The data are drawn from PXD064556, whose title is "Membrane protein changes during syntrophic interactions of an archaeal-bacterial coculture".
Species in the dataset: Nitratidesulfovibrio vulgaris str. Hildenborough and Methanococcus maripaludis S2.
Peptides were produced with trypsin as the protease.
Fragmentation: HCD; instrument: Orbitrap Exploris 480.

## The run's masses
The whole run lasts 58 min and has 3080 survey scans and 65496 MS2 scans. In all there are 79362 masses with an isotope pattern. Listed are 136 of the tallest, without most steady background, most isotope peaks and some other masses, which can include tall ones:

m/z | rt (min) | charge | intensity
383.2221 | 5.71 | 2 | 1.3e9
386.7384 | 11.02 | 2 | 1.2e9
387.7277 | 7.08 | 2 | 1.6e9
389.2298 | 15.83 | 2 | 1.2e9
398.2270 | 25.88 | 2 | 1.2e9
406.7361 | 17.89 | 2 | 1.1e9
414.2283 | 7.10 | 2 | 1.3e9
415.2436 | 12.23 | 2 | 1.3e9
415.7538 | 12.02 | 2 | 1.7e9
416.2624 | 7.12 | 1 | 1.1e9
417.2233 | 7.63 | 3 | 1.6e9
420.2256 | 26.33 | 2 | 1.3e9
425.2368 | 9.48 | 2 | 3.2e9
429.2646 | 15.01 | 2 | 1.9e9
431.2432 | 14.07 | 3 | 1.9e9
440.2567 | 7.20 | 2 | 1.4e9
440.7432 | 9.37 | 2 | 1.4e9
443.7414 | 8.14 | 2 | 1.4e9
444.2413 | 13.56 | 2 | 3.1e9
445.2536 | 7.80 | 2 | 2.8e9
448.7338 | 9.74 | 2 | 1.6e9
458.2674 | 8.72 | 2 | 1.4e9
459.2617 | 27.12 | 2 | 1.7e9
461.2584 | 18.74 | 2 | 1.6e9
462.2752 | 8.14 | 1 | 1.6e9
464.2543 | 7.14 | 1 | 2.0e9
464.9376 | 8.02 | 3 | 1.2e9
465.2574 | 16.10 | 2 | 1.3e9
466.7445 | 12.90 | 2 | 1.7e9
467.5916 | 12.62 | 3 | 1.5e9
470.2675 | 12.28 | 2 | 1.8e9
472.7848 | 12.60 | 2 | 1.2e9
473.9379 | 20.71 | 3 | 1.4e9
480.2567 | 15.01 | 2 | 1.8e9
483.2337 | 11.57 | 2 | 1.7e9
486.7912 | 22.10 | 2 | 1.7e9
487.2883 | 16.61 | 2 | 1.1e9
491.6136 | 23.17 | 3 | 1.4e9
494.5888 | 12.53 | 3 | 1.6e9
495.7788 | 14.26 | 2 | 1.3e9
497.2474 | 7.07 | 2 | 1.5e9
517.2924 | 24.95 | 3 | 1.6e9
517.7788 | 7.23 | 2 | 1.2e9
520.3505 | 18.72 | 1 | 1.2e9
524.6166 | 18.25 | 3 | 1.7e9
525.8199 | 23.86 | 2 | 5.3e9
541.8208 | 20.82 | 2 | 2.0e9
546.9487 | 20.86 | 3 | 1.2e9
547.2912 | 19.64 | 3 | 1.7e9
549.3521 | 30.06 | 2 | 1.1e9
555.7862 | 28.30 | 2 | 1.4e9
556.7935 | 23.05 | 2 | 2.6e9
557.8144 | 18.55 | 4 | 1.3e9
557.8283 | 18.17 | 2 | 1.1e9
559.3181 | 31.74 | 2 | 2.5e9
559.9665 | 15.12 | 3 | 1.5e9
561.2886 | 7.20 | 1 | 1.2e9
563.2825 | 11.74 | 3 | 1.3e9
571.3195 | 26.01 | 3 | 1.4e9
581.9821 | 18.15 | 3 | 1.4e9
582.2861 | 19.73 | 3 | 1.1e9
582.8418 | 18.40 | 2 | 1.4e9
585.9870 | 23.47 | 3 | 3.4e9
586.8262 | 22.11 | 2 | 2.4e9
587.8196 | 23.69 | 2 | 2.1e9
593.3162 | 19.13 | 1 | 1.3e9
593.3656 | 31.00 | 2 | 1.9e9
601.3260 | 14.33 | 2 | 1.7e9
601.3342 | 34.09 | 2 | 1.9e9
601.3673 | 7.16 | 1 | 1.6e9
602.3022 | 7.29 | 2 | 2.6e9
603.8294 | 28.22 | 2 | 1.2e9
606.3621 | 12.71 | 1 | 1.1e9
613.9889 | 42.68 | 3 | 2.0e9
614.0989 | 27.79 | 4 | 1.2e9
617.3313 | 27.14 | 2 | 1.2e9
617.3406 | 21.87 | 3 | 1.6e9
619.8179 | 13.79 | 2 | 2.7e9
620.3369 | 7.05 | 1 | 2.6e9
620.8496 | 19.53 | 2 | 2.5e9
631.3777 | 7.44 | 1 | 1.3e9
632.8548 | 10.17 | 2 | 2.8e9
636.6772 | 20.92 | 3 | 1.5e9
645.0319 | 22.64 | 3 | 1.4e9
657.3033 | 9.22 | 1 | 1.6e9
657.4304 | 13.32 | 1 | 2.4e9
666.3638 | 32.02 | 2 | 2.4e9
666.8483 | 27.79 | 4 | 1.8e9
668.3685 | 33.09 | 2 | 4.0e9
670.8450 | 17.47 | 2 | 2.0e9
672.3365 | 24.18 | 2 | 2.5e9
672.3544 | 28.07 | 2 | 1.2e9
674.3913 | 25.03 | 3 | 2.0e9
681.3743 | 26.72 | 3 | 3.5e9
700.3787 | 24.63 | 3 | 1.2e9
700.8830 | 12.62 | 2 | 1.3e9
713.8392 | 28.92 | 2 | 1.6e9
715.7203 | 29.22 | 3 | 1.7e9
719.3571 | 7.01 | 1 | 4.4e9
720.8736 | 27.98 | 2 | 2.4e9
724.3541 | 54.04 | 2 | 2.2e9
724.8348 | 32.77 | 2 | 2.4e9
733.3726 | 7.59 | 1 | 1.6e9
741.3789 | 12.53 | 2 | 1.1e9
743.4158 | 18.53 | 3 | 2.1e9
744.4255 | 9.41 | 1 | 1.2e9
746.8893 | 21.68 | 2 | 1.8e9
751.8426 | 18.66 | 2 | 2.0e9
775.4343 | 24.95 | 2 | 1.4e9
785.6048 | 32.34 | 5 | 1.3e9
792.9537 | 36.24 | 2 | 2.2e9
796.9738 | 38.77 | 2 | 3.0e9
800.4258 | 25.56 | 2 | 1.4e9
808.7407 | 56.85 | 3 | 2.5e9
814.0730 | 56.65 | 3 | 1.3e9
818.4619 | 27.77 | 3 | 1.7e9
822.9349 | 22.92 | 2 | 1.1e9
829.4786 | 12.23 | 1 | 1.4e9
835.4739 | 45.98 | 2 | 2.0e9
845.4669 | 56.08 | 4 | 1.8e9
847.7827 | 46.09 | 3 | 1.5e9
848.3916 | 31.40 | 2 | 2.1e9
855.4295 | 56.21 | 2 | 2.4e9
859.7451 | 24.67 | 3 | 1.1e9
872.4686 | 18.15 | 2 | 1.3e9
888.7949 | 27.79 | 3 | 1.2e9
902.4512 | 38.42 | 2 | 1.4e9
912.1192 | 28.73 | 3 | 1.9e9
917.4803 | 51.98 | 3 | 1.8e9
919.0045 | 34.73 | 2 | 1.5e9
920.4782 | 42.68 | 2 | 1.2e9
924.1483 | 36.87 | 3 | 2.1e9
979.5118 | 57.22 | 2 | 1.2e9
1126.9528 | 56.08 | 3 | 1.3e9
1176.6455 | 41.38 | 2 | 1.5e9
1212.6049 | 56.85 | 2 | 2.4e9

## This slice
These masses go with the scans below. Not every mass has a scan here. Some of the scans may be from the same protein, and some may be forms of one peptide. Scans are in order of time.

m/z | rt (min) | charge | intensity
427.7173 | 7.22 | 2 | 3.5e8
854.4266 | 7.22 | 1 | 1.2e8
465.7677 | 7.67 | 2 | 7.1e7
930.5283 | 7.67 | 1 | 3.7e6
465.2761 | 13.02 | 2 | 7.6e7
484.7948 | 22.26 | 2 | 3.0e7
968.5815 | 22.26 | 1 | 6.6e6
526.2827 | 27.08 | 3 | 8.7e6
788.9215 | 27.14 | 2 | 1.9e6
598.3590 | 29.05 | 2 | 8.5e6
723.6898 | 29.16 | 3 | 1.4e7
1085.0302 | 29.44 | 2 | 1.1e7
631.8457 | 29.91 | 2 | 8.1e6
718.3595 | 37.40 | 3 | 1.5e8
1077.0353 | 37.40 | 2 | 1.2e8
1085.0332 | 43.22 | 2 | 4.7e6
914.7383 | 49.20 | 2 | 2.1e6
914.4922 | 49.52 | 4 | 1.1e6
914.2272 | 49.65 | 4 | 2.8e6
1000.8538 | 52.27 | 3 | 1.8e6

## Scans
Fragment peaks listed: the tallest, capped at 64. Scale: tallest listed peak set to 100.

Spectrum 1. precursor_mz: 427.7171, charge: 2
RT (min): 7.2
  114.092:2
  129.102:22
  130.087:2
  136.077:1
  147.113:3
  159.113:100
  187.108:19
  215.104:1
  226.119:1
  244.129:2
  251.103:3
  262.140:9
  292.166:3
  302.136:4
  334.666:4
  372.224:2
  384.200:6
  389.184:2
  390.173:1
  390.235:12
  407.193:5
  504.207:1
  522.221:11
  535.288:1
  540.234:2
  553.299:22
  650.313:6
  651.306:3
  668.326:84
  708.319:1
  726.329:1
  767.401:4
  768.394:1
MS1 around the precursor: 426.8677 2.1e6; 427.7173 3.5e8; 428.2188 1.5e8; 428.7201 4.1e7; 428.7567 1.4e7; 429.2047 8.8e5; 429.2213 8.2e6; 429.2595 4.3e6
Identified fragments: {"129.10": "y1-H2O", "130.09": "y1-NH3", "136.08": "Imm-Y", "147.11": "y1", "159.11": "a2", "187.11": "b2", "215.10": "internal VD", "244.13": "y2-H2O", "262.14": "y2", "292.17": "internal YK", "302.14": "b3", "334.67": "y5^2", "372.22": "y3-H2O", "384.20": "y6^2", "390.24": "y3", "407.19": "internal DYK", "522.22": "internal DYKD", "535.29": "y4-H2O", "553.30": "y4", "650.31": "y5-H2O", "668.33": "y5", "708.32": "b6", "767.40": "y6"}
Putative peptide: SVDYKDK, firm, 99%
From: H(2)/formate:CoB-CoM heterodisulfide,ferredoxin reductase subunit B2 (hdrB2, Q6LYD8)

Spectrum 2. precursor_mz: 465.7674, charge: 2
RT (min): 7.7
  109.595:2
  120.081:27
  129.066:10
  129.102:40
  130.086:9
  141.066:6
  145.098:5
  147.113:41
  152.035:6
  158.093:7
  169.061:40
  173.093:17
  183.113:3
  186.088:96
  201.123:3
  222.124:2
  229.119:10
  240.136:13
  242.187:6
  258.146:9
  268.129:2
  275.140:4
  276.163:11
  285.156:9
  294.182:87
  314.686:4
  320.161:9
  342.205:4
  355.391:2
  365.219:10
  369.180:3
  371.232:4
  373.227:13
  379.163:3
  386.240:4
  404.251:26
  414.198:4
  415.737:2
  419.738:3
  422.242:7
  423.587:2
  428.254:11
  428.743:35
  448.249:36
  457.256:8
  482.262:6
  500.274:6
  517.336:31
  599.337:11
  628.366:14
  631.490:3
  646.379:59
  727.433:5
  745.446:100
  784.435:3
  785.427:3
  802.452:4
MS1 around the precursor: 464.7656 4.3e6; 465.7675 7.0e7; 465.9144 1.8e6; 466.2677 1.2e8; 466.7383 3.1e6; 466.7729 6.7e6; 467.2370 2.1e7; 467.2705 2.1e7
Identified fragments: {"129.10": "y1-H2O", "130.09": "y1-NH3", "147.11": "y1", "158.09": "a2", "169.06": "b2-NH3", "186.09": "b2", "201.12": "internal VE-CO", "229.12": "internal VE", "242.19": "internal IK", "258.15": "y2-H2O", "268.13": "b3-NH3", "285.16": "b3", "314.69": "y5-H2O^2", "342.21": "internal VEI", "371.23": "internal EIK", "373.23": "y6^2", "386.24": "y3-H2O", "404.25": "y3", "414.20": "b4", "428.25": "y7-H2O^2", "428.74": "y7-NH3^2", "457.26": "prec-NH3^2", "500.27": "internal EIKE", "517.34": "y4", "628.37": "y5-H2O", "646.38": "y5", "727.43": "y6-H2O", "745.45": "y6"}
Putative peptide: GQVEIKEK, firm, 99%
From: H(2)/formate:CoB-CoM heterodisulfide,ferredoxin reductase subunit B2 (hdrB2, Q6LYD8)

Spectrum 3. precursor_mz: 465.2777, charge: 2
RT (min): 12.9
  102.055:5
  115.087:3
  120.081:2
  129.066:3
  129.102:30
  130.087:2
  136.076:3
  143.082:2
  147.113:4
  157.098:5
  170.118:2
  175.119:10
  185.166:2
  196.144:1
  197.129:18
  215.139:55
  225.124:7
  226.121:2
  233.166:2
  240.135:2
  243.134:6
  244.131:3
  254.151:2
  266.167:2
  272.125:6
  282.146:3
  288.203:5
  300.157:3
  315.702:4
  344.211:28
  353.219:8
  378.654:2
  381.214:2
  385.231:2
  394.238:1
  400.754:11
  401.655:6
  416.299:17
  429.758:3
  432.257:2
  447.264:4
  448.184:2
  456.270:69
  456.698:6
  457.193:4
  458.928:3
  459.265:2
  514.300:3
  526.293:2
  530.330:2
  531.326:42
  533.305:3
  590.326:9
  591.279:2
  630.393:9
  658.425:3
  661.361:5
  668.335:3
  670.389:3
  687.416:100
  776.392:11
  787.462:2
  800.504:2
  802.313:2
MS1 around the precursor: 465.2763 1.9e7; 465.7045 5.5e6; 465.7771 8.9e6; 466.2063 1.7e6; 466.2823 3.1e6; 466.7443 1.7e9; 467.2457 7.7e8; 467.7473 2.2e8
Identified fragments: {"102.06": "a1", "129.10": "internal GV-CO", "157.10": "internal GV", "175.12": "y1", "215.14": "a2", "225.12": "b2-H2O", "243.13": "b2", "244.13": "internal DK", "266.17": "y4^2", "272.13": "internal GVD", "282.15": "b3-H2O", "288.20": "y2", "300.16": "b3", "315.70": "y5^2", "344.21": "y6^2", "381.21": "b4-H2O", "400.75": "y7^2", "416.30": "y3", "456.27": "prec-H2O^2", "514.30": "y4-NH3", "531.33": "y4", "630.39": "y5", "670.39": "y6-NH3", "687.42": "y6", "800.50": "y7"}
Putative peptide: EIGVDKIR, firm, 99%
From: H(2)/formate:CoB-CoM heterodisulfide,ferredoxin reductase subunit B2 (hdrB2, Q6LYD8)

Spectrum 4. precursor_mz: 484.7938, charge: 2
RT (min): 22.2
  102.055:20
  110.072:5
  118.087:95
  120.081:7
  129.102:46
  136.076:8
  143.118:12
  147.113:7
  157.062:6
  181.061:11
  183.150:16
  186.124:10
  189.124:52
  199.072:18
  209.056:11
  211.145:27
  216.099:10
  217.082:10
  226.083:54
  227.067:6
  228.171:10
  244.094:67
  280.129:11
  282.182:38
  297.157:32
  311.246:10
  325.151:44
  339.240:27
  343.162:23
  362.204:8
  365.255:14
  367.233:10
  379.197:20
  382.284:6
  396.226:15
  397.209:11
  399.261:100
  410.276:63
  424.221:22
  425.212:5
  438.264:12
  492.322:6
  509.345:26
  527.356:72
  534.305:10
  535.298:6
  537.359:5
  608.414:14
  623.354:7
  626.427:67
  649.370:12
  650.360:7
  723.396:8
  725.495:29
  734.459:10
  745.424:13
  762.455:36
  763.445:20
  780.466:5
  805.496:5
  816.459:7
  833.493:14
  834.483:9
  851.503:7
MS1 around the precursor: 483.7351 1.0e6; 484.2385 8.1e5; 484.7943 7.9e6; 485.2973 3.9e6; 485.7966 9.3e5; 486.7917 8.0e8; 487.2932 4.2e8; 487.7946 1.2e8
Identified fragments: {"102.06": "a1", "118.09": "y1", "183.15": "internal PL-CO", "189.12": "y2", "211.15": "internal PL", "216.10": "a2", "226.08": "b2-H2O", "227.07": "b2-NH3", "228.17": "internal VK", "244.09": "b2", "282.18": "internal PLA", "325.15": "b3-H2O", "339.24": "internal KPL", "343.16": "b3", "399.26": "y4", "410.28": "internal KPLA", "424.22": "b4-H2O", "527.36": "y5", "626.43": "y6", "649.37": "b6-H2O", "725.50": "y7", "762.46": "b7-H2O", "780.47": "b7", "833.49": "b8-H2O", "851.50": "b8"}
Putative peptide: ENVVKPLAV, firm, 99%
From: H(2)/formate:CoB-CoM heterodisulfide,ferredoxin reductase subunit B2 (hdrB2, Q6LYD8)

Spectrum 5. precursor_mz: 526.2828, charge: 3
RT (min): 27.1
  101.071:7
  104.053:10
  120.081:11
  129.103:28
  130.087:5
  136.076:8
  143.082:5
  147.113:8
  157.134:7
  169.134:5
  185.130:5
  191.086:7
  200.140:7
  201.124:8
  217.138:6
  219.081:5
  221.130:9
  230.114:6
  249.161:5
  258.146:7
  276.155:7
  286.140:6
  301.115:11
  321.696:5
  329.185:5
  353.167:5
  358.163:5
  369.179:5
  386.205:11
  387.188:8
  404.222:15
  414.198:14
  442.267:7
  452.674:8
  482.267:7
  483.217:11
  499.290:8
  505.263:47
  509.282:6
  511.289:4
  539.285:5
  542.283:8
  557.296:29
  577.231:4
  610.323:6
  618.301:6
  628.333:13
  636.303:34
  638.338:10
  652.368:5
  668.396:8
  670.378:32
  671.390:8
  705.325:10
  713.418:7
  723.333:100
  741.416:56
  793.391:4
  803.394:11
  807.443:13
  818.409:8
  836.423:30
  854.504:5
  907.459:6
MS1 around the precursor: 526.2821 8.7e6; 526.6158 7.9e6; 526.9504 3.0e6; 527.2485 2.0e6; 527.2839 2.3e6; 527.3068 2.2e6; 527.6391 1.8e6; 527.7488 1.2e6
Identified fragments: {"101.07": "Imm-Q", "104.05": "Imm-M", "129.10": "y1-H2O", "130.09": "y1-NH3", "147.11": "y1", "157.13": "internal LA-CO", "185.13": "internal LA", "191.09": "internal SM-CO", "200.14": "b2", "201.12": "internal LS", "219.08": "internal SM", "230.11": "internal TQ", "258.15": "y2-H2O", "276.16": "y2", "329.19": "b3", "353.17": "y6-H2O^2", "358.16": "internal ELD", "386.21": "y3-H2O", "387.19": "y3-NH3", "442.27": "b4", "505.26": "y4", "539.29": "b5-H2O", "557.30": "b5", "618.30": "y5-H2O", "636.30": "y5", "652.37": "b6-H2O", "670.38": "b6", "705.33": "y6-H2O", "713.42": "a7", "723.33": "y6", "741.42": "b7", "818.41": "y7-H2O", "836.42": "y7", "854.50": "b8", "907.46": "y8"}
Putative peptide: AKELDLALSMTQEK, firm, 99%
From: H(2)/formate:CoB-CoM heterodisulfide,ferredoxin reductase subunit B2 (hdrB2, Q6LYD8)

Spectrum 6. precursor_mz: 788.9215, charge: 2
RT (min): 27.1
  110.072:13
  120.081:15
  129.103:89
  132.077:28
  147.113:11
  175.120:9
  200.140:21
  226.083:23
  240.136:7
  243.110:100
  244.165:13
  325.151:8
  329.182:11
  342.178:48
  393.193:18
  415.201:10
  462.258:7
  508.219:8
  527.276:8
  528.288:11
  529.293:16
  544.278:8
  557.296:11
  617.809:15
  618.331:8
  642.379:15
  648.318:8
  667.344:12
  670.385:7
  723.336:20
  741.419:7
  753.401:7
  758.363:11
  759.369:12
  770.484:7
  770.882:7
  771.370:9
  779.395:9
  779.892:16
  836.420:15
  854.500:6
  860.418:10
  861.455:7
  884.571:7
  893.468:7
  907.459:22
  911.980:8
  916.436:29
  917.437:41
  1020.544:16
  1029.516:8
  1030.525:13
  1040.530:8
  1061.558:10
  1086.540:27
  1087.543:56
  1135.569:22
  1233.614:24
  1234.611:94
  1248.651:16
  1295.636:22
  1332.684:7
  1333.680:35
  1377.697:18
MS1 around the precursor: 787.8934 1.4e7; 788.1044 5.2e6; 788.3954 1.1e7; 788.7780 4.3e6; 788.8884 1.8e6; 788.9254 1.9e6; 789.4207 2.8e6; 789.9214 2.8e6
Same neutral mass as scan 5, at another charge and at about the same time. Shared peaks include that scan's b5, b6, b7, b8, y1, y6, y7 and y8.
Identified fragments: {"129.10": "y1-H2O", "147.11": "y1", "200.14": "b2", "329.18": "b3", "557.30": "b5", "670.39": "b6", "723.34": "y6", "741.42": "b7", "753.40": "y13^2", "836.42": "y7", "854.50": "b8", "907.46": "y8", "1020.54": "y9", "1135.57": "y10", "1248.65": "y11", "1377.70": "y12"}
Putative peptide: AKELDLALSMTQEK, firm, 99%
From: H(2)/formate:CoB-CoM heterodisulfide,ferredoxin reductase subunit B2 (hdrB2, Q6LYD8)
Another precursor seems to contribute: NQVFGLGTHLDSMR, 2+, precursor 787.89. Ions: y1 175.12, b2 243.11, b3 342.18, y3 393.19, y4 508.22, y6 758.36, y8 916.44, y9 1029.52, y10 1086.54, y11 1233.61, y12 1332.68

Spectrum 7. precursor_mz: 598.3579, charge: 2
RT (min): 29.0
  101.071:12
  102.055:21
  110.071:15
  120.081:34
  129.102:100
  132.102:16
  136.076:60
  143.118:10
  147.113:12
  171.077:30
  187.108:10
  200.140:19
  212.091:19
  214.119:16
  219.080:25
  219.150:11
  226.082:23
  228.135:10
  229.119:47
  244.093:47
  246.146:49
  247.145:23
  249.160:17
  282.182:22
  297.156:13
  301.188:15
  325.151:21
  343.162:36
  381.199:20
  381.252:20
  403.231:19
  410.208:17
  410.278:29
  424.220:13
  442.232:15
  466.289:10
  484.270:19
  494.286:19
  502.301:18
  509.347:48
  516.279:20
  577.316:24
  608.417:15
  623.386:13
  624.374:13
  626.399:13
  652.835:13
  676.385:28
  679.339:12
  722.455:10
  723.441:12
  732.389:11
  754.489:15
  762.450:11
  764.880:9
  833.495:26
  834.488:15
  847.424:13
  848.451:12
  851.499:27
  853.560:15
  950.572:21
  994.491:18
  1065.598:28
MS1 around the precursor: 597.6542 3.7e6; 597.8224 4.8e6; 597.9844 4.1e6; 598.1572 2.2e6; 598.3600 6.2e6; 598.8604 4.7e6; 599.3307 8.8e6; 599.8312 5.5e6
Compared with scan 4, the neutral mass is about 227.13 Da heavier. The peaks in common include scan 4's b2, b3 and b8. Shifted by that mass: scan 4's y4 to 626.40 (y6 here), y5 to 754.49 (y7 here), y6 to 853.56 (y8 here).
Identified fragments: {"102.06": "a1", "132.10": "y1", "226.08": "b2-H2O", "228.14": "y2-H2O", "229.12": "y2-NH3", "244.09": "b2", "246.15": "y2", "282.18": "internal PLA", "325.15": "b3-H2O", "343.16": "b3", "381.25": "internal PLAV", "410.28": "internal KPLA", "424.22": "b4-H2O", "442.23": "b4", "626.40": "y6", "754.49": "y7", "762.45": "b7-H2O", "833.50": "b8-H2O", "834.49": "b8-NH3", "851.50": "b8", "853.56": "y8", "950.57": "b9"}
Putative peptide: ENVVKPLAVNI, firm, 99%
From: H(2)/formate:CoB-CoM heterodisulfide,ferredoxin reductase subunit B2 (hdrB2, Q6LYD8)

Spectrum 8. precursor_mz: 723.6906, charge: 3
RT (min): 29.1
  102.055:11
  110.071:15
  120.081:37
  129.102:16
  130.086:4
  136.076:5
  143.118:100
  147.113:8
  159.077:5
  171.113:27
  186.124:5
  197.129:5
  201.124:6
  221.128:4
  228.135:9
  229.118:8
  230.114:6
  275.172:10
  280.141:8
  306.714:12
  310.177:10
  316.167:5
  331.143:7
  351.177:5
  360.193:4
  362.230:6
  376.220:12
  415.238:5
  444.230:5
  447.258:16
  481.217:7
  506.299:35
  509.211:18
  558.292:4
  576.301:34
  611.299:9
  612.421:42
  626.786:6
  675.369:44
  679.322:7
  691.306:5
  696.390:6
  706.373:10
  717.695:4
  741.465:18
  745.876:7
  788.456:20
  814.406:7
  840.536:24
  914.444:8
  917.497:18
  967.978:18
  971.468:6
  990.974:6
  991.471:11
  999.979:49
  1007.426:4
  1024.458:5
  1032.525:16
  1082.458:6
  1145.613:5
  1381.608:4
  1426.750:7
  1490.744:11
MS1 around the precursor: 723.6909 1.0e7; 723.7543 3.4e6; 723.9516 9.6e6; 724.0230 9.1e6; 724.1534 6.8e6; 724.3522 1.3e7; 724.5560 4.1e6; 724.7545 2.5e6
Identified fragments: {"102.06": "Imm-E", "110.07": "Imm-H", "129.10": "y1-H2O", "130.09": "y1-NH3", "143.12": "a2", "147.11": "y1", "159.08": "internal TG", "171.11": "b2", "201.12": "y2-NH3", "228.14": "b3", "229.12": "internal LD", "230.11": "internal ATG", "275.17": "y3", "280.14": "y6-NH3^2", "376.22": "y4", "447.26": "y5", "558.29": "y6-H2O", "576.30": "y6", "626.79": "b12^2", "675.37": "y7", "679.32": "b7", "691.31": "b13^2", "745.88": "y14^2", "788.46": "y8", "814.41": "y15^2", "914.44": "y17^2", "917.50": "y9", "967.98": "y19-CH4SO^2", "971.47": "y18^2", "990.97": "y19-H2O^2", "991.47": "y19-NH3^2", "999.98": "y19^2", "1007.43": "b10-NH3", "1024.46": "b10", "1032.53": "y10", "1145.61": "y11", "1381.61": "b13", "1426.75": "y14-CH4SO", "1490.74": "y14"}
Putative peptide: GLGNAEHPTM[Oxidation]LDELVEATGAK, firm, 99%
From: H(2)/formate:CoB-CoM heterodisulfide,ferredoxin reductase subunit B2 (hdrB2, Q6LYD8)

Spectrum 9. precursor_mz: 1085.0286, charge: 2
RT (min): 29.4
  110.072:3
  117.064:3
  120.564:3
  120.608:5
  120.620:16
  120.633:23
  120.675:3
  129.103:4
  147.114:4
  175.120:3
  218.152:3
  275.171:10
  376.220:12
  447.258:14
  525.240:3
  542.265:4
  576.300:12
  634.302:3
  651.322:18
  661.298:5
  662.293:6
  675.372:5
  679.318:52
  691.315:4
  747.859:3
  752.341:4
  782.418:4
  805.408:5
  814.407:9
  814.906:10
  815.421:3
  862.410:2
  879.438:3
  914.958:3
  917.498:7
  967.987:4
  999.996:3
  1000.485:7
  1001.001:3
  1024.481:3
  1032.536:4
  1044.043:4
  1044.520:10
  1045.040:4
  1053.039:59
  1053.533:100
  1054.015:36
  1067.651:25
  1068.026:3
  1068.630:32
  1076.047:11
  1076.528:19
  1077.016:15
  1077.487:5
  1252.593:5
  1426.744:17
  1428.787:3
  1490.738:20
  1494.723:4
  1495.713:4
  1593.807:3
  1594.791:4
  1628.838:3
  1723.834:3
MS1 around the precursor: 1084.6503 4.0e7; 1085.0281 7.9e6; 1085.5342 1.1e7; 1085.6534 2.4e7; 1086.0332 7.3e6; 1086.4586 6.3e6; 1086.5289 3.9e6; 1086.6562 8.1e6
Same neutral mass as scan 8, in a different charge state and at about the same time. Recurring here: scan 8's y4, y5, y6, y7, y9, y10, y14 and y15^2.
Identified fragments: {"110.07": "Imm-H", "129.10": "y1-H2O", "147.11": "y1", "218.15": "y2", "275.17": "y3", "376.22": "y4", "447.26": "y5", "525.24": "b6-NH3", "542.27": "b6", "576.30": "y6", "651.32": "a7", "661.30": "b7-H2O", "662.29": "b7-NH3", "675.37": "y7", "679.32": "b7", "691.32": "b13^2", "747.86": "b14^2", "805.41": "y15-H2O^2", "814.41": "y15^2", "814.91": "y15^2 13C", "917.50": "y9", "1032.54": "y10", "1053.04": "prec-CH4SO^2", "1053.53": "prec-CH4SO^2 13C", "1076.53": "prec-NH3^2", "1426.74": "y14-CH4SO", "1490.74": "y14"}
Putative peptide: GLGNAEHPTM[Oxidation]LDELVEATGAK, firm, 99%
From: H(2)/formate:CoB-CoM heterodisulfide,ferredoxin reductase subunit B2 (hdrB2, Q6LYD8)

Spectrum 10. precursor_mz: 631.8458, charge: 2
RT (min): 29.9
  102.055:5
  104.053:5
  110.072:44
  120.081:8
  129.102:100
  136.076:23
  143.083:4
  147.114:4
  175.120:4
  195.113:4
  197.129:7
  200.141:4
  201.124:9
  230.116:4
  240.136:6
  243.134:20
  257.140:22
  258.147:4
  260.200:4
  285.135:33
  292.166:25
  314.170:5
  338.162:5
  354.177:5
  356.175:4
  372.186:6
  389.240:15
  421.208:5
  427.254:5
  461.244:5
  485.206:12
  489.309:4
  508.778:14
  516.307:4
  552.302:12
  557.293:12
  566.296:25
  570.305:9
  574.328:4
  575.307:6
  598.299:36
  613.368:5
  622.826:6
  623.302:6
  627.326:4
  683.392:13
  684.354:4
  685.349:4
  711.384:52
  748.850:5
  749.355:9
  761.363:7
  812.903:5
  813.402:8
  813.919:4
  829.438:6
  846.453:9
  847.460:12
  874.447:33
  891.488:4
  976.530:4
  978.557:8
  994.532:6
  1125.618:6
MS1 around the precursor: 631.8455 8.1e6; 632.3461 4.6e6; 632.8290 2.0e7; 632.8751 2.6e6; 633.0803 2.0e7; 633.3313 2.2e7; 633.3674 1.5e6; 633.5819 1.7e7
Identified fragments: {"102.06": "Imm-E", "110.07": "Imm-H", "120.08": "Imm-F", "136.08": "Imm-Y", "240.14": "internal KE-H2O", "243.13": "y2-H2O", "257.14": "a2", "258.15": "internal KE", "285.14": "b2", "292.17": "internal YK", "314.17": "internal AEL", "338.16": "b3-H2O", "356.18": "b3", "389.24": "y3", "421.21": "internal YKE", "427.25": "internal AELI", "461.24": "internal FAEL", "552.30": "y4", "557.29": "b9-H2O^2", "566.30": "b9^2", "570.31": "a5", "598.30": "b5", "683.39": "a6", "711.38": "b6", "846.45": "a7", "874.45": "b7", "978.56": "y8", "1125.62": "y9"}
Putative peptide: HFAELIYKEI, firm, 99%
From: H(2)/formate:CoB-CoM heterodisulfide,ferredoxin reductase subunit B2 (hdrB2, Q6LYD8)

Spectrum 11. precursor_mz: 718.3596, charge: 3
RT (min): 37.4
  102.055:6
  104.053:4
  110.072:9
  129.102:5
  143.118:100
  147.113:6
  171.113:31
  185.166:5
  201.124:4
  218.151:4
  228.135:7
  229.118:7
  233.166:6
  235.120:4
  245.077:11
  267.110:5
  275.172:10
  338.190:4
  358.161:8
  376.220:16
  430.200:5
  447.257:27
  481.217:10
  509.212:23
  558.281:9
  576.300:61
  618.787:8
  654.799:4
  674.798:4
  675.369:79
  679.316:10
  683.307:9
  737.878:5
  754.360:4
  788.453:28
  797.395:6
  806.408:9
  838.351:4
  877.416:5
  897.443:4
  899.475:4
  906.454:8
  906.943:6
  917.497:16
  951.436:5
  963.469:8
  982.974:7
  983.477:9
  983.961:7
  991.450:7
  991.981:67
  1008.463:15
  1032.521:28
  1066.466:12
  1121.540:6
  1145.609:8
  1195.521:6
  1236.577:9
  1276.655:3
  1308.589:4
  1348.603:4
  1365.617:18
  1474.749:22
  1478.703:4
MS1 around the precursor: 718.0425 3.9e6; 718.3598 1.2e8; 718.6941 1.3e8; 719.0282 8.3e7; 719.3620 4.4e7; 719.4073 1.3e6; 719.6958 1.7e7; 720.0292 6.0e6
Compared with scan 9, this peptide measures about 15.99 Da lighter. Recurring here: scan 9's y2, y3, y4, y5, y6, y7, y9 and y10. Shifted by that mass, divided by the ion's charge: scan 9's b13^2 to 683.31, y14 to 1474.75, y15^2 to 806.41.
Identified fragments: {"102.06": "Imm-E", "104.05": "Imm-M", "110.07": "Imm-H", "129.10": "y1-H2O", "143.12": "a2", "147.11": "y1", "171.11": "b2", "201.12": "y2-NH3", "218.15": "y2", "228.14": "b3", "229.12": "internal LD", "235.12": "internal HP", "245.08": "internal DE", "267.11": "internal EH", "275.17": "y3", "338.19": "y7^2", "358.16": "internal LDE", "376.22": "y4", "447.26": "y5", "576.30": "y6", "618.79": "b12^2", "674.80": "b13-NH3^2", "675.37": "y7", "679.32": "b7", "683.31": "b13^2", "737.88": "y14^2", "788.45": "y8", "797.40": "y15-H2O^2", "806.41": "y15^2", "877.42": "b9", "897.44": "y17-H2O^2", "906.45": "y17^2", "917.50": "y9", "963.47": "y18^2", "982.97": "y19-H2O^2", "983.48": "y19-H2O^2 13C", "991.98": "y19^2", "1008.46": "b10", "1032.52": "y10", "1121.54": "b11", "1145.61": "y11", "1236.58": "b12", "1276.66": "y12", "1365.62": "b13", "1474.75": "y14", "1478.70": "b14"}
Putative peptide: GLGNAEHPTMLDELVEATGAK, firm, 99%
From: H(2)/formate:CoB-CoM heterodisulfide,ferredoxin reductase subunit B2 (hdrB2, Q6LYD8)

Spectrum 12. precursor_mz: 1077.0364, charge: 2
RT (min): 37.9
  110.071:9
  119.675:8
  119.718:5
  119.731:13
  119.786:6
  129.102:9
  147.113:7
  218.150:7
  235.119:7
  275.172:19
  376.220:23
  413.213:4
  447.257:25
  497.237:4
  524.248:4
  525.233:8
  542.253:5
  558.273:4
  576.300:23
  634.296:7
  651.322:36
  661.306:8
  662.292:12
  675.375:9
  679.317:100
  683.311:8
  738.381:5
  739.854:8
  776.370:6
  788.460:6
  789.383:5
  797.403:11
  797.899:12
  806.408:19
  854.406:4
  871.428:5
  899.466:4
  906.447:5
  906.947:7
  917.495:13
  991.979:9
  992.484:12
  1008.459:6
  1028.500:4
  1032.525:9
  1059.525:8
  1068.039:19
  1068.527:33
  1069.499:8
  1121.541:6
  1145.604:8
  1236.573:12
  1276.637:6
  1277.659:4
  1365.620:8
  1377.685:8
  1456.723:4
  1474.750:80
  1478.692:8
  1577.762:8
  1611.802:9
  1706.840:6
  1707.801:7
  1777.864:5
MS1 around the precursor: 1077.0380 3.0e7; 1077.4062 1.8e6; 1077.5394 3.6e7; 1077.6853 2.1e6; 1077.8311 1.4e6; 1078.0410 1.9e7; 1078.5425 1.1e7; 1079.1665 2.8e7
Same neutral mass as scan 11, at another charge. The peaks in common include scan 11's y9, y10, y11, y12, y14, y15^2, y17^2 and y19^2.
Identified fragments: {"110.07": "Imm-H", "129.10": "y1-H2O", "147.11": "y1", "218.15": "y2", "235.12": "internal HP", "275.17": "y3", "376.22": "y4", "413.21": "b5", "447.26": "y5", "524.25": "b6-H2O", "525.23": "b6-NH3", "542.25": "b6", "576.30": "y6", "651.32": "a7", "661.31": "b7-H2O", "662.29": "b7-NH3", "675.38": "y7", "679.32": "b7", "683.31": "b13^2", "739.85": "b14^2", "776.37": "b8", "788.46": "y8", "789.38": "b15^2", "797.40": "y15-H2O^2", "797.90": "y15-NH3^2", "806.41": "y15^2", "906.45": "y17^2", "906.95": "y17^2 13C", "917.50": "y9", "991.98": "y19^2", "992.48": "y19^2 13C", "1008.46": "b10", "1032.53": "y10", "1068.04": "prec-H2O^2", "1068.53": "prec-NH3^2", "1121.54": "b11", "1145.60": "y11", "1236.57": "b12", "1276.64": "y12", "1365.62": "b13", "1377.69": "y13", "1456.72": "y14-H2O", "1474.75": "y14", "1478.69": "b14", "1577.76": "b15", "1611.80": "y15", "1777.86": "b17"}
Putative peptide: GLGNAEHPTMLDELVEATGAK, firm, 99%
From: H(2)/formate:CoB-CoM heterodisulfide,ferredoxin reductase subunit B2 (hdrB2, Q6LYD8)

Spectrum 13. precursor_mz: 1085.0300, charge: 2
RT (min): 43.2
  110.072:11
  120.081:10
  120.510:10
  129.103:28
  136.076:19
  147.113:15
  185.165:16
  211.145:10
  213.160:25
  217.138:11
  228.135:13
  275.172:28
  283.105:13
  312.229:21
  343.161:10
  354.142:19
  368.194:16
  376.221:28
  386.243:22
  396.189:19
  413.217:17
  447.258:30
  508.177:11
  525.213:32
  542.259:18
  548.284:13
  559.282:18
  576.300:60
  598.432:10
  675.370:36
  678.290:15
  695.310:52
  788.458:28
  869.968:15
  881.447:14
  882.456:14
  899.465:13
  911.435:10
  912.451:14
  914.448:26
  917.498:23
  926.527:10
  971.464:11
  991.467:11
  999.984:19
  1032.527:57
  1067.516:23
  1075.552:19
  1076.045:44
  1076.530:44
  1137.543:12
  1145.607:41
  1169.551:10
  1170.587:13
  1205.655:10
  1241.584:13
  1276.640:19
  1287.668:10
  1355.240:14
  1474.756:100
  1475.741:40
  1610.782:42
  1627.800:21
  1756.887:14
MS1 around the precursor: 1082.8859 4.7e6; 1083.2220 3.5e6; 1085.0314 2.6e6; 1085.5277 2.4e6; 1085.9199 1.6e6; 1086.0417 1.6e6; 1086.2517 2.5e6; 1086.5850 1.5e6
The same precursor as scan 9, but 14 min later. A modification may sit on another residue here, which would move the fragments between the two sites. The peaks in common include that scan's y1, y3, y4, y5, y6, y7, y9 and y10.
Identified fragments: {"110.07": "Imm-H", "129.10": "y1-H2O", "147.11": "y1", "185.17": "internal LV-CO", "213.16": "internal LV", "228.14": "b3", "275.17": "y3", "283.11": "internal EH[Oxidation]", "354.14": "internal AEH[Oxidation]", "376.22": "y4", "396.19": "b5-NH3", "413.22": "b5", "447.26": "y5", "542.26": "b6", "559.28": "y6-NH3", "576.30": "y6", "675.37": "y7", "678.29": "b7-NH3", "695.31": "b7", "788.46": "y8", "914.45": "y17^2", "917.50": "y9", "971.46": "y18^2", "991.47": "y19-NH3^2", "999.98": "y19^2", "1032.53": "y10", "1076.53": "prec-NH3^2", "1137.54": "b11", "1145.61": "y11", "1276.64": "y12", "1474.76": "y14", "1610.78": "y15-NH3", "1627.80": "y15"}
Putative peptide: GLGNAEH[Oxidation]PTMLDELVEATGAK, firm, 99%
From: H(2)/formate:CoB-CoM heterodisulfide,ferredoxin reductase subunit B2 (hdrB2, Q6LYD8)

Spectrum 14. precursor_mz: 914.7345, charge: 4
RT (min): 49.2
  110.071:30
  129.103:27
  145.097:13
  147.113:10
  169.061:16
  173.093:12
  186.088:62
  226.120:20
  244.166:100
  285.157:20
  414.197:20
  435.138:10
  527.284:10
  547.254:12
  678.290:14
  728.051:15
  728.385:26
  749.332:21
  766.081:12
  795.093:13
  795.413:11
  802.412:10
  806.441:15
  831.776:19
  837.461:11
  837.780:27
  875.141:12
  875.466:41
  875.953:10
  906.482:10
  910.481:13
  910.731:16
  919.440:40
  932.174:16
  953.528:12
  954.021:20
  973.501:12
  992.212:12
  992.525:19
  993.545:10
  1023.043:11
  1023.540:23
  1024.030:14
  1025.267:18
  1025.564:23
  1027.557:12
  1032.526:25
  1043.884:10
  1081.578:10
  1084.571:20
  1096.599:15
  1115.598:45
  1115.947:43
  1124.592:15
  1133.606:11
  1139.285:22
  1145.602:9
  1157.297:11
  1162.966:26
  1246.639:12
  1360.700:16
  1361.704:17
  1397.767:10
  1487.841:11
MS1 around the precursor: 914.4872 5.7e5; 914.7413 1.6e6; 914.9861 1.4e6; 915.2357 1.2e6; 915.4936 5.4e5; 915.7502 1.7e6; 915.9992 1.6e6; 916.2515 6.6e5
Relative to scan 2, the neutral mass is about 2725.39 Da heavier. Shared peaks include scan 2's b2, b3, b4 and y1.
Identified fragments: {"110.07": "Imm-H", "129.10": "y1-H2O", "147.11": "y1", "169.06": "b2-NH3", "186.09": "b2", "244.17": "y2", "285.16": "b3", "414.20": "b4", "435.14": "internal MGMD", "527.28": "b5", "547.25": "y5", "678.29": "y6", "728.39": "b19^3", "749.33": "y7", "766.08": "b20^3", "795.09": "b21^3", "802.41": "b14^2", "837.78": "b22^3", "875.47": "b23^3", "875.95": "b15^2", "910.48": "prec-NH3^4", "910.73": "prec-NH3^4 13C", "919.44": "y9", "932.17": "b25^3", "953.53": "y18^2", "993.55": "b27^3", "1023.54": "b18^2", "1032.53": "y10", "1043.88": "y28^3", "1081.58": "y29^3", "1084.57": "y20^2", "1124.59": "y30^3", "1145.60": "y11", "1360.70": "y13", "1361.70": "y13 13C", "1397.77": "b25^2"}
Putative peptide: GQVEIKEKLGNEYN[Deamidated]FPVVHLSQLLGLAMGMDPK, fair, 65%; else GQVEIKEKLGNEYNFPVVHLSQLLGLAMGMDPK isolated at M+1, speculative, 10%; else GQVEIKEKLGN[Deamidated]EYNFPVVHLSQLLGLAMGMDPK, speculative, 10%; else GQVEIKEKLGNEYNFPVVHLSQ[Deamidated]LLGLAMGMDPK, speculative, 5%
From: H(2)/formate:CoB-CoM heterodisulfide,ferredoxin reductase subunit B2 (hdrB2, Q6LYD8)

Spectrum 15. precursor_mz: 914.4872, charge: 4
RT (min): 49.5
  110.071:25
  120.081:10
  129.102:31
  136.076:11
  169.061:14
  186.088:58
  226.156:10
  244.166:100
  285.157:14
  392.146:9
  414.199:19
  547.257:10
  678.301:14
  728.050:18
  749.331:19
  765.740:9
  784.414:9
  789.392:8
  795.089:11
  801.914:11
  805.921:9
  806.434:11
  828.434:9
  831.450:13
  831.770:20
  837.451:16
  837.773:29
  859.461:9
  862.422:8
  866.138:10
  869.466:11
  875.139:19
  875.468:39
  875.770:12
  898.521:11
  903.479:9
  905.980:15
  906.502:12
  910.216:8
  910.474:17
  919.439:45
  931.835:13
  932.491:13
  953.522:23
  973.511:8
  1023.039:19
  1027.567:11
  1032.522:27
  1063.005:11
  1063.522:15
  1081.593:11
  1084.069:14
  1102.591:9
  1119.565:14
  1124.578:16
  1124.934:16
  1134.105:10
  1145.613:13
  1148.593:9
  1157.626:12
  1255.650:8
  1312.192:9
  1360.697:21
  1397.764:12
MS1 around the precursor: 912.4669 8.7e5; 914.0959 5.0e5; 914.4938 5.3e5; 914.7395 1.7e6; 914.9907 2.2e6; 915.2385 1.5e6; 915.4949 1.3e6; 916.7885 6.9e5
Compared with scan 2, this peptide measures about 2724.40 Da heavier. Shared peaks include scan 2's b2, b3 and b4.
Identified fragments: {"110.07": "Imm-H", "120.08": "Imm-F", "129.10": "y1-H2O", "136.08": "Imm-Y", "169.06": "b2-NH3", "186.09": "b2", "226.16": "y2-H2O", "244.17": "y2", "285.16": "b3", "414.20": "b4", "547.26": "y5", "678.30": "y6", "728.05": "b19^3", "749.33": "y7", "765.74": "b20^3", "784.41": "b7", "801.91": "b14^2", "805.92": "y15^2", "837.45": "b22^3", "862.42": "y8", "875.14": "b23^3", "875.47": "b23^3 13C", "910.22": "prec-NH3^4", "910.47": "prec-NH3^4 13C", "919.44": "y9", "931.84": "b25^3", "953.52": "y18^2", "973.51": "b17^2", "1023.04": "b18^2", "1032.52": "y10", "1084.07": "y20^2", "1145.61": "y11", "1255.65": "b22^2", "1312.19": "b23^2", "1360.70": "y13"}
Putative peptide: GQVEIKEKLGNEYNFPVVHLSQLLGLAMGMDPK, firm, 99%
From: H(2)/formate:CoB-CoM heterodisulfide,ferredoxin reductase subunit B2 (hdrB2, Q6LYD8)

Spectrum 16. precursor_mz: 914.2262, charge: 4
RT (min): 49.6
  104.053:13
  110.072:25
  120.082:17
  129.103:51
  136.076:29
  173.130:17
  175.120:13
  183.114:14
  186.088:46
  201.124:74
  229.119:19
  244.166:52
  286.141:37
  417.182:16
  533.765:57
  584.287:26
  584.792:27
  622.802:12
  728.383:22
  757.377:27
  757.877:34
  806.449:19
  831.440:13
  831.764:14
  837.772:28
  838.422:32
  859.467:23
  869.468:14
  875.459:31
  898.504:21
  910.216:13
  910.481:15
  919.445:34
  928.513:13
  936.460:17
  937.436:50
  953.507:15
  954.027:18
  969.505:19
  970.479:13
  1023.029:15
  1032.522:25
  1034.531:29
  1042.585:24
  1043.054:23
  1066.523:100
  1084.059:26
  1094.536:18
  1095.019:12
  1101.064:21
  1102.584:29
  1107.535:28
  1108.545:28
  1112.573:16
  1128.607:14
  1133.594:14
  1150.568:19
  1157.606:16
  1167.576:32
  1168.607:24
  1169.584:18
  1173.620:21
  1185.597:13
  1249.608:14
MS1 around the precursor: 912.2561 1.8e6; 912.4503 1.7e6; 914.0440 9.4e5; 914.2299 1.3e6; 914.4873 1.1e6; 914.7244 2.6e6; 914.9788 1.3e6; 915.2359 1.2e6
Identified fragments: nothing assigned
Putative peptide: none found

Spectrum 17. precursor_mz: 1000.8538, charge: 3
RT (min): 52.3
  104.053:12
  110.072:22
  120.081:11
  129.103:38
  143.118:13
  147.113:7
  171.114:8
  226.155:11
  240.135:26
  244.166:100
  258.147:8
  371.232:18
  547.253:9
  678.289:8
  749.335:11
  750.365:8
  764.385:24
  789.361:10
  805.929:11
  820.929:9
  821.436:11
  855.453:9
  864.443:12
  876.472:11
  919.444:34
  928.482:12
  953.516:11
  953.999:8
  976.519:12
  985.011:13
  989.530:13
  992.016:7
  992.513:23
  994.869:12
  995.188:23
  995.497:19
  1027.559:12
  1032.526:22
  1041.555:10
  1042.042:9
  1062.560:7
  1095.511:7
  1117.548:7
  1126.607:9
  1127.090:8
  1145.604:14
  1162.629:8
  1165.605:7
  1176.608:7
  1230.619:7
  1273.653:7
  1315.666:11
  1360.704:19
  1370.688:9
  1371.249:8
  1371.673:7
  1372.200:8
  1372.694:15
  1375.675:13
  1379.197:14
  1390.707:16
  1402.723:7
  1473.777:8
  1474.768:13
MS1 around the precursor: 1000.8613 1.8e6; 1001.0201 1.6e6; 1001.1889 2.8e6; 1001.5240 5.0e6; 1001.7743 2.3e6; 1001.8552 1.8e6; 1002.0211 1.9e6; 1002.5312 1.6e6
Against scan 15, the neutral mass is about 654.38 Da lighter. Recurring here: scan 15's y6, y7, y9, y10, y11, y13, y15^2 and y18^2. Moved by the same mass, divided by the ion's charge: that scan's b23^2 to 985.01 (b17^2 here).
Identified fragments: {"104.05": "Imm-M", "110.07": "Imm-H", "120.08": "Imm-F", "129.10": "y1-H2O", "143.12": "internal LG-CO", "147.11": "y1", "171.11": "internal LG", "226.16": "y2-H2O", "240.14": "b2-H2O", "244.17": "y2", "258.15": "b2", "371.23": "b3", "547.25": "y5", "678.29": "y6", "749.34": "y7", "764.39": "b13^2", "805.93": "y15^2", "820.93": "b14^2", "821.44": "b14^2 13C", "855.45": "y16^2", "864.44": "b15^2", "919.44": "y9", "928.48": "b16^2", "953.52": "y18^2", "985.01": "b17^2", "995.19": "prec-NH3^3", "1032.53": "y10", "1041.56": "b18^2", "1095.51": "b9", "1126.61": "b20^2", "1145.60": "y11", "1165.61": "y21^2", "1273.65": "y12", "1315.67": "y24^2", "1360.70": "y13", "1370.69": "b25-NH3^2", "1372.20": "y25^2", "1372.69": "b12-H2O", "1379.20": "b25^2", "1390.71": "b12", "1473.78": "y14", "1474.77": "y14 13C"}
Putative peptide: EKLGNEYNFPVVHLSQLLGLAMGMDPK, firm, 99%
From: H(2)/formate:CoB-CoM heterodisulfide,ferredoxin reductase subunit B2 (hdrB2, Q6LYD8)

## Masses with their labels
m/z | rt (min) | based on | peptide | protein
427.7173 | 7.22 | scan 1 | SVDYKDK | hdrB2
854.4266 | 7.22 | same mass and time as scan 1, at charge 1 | SVDYKDK | hdrB2
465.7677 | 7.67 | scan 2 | GQVEIKEK | hdrB2
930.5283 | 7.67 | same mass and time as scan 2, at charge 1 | GQVEIKEK | hdrB2
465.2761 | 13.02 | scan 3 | EIGVDKIR | hdrB2
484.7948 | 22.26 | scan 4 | ENVVKPLAV | hdrB2
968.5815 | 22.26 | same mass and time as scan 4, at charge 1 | ENVVKPLAV | hdrB2
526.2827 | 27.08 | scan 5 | AKELDLALSMTQEK | hdrB2
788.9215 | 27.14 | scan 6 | AKELDLALSMTQEK | hdrB2
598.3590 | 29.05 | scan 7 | ENVVKPLAVNI | hdrB2
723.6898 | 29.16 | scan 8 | GLGNAEHPTM[Oxidation]LDELVEATGAK | hdrB2
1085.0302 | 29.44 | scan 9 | GLGNAEHPTM[Oxidation]LDELVEATGAK | hdrB2
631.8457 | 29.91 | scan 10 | HFAELIYKEI | hdrB2
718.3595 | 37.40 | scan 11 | GLGNAEHPTMLDELVEATGAK | hdrB2
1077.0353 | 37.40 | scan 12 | GLGNAEHPTMLDELVEATGAK | hdrB2
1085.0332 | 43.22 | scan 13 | GLGNAEH[Oxidation]PTMLDELVEATGAK | hdrB2
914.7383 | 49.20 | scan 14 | GQVEIKEKLGNEYN[Deamidated]FPVVHLSQLLGLAMGMDPK (modification uncertain) | hdrB2
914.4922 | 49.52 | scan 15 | GQVEIKEKLGNEYNFPVVHLSQLLGLAMGMDPK | hdrB2
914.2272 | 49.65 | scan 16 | unknown | -
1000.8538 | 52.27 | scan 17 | EKLGNEYNFPVVHLSQLLGLAMGMDPK | hdrB2

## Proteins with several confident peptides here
- Scans 1, 2, 3, 4, 5, 6, 7, 8, 9, 10, 11, 12, 13, 14, 15 and 17: 10 peptides of H(2)/formate:CoB-CoM heterodisulfide,ferredoxin reductase subunit B2 (hdrB2, Q6LYD8). These scans cover residues 121-147, 163-190, 202-215 and 241-273 of its 293 residues.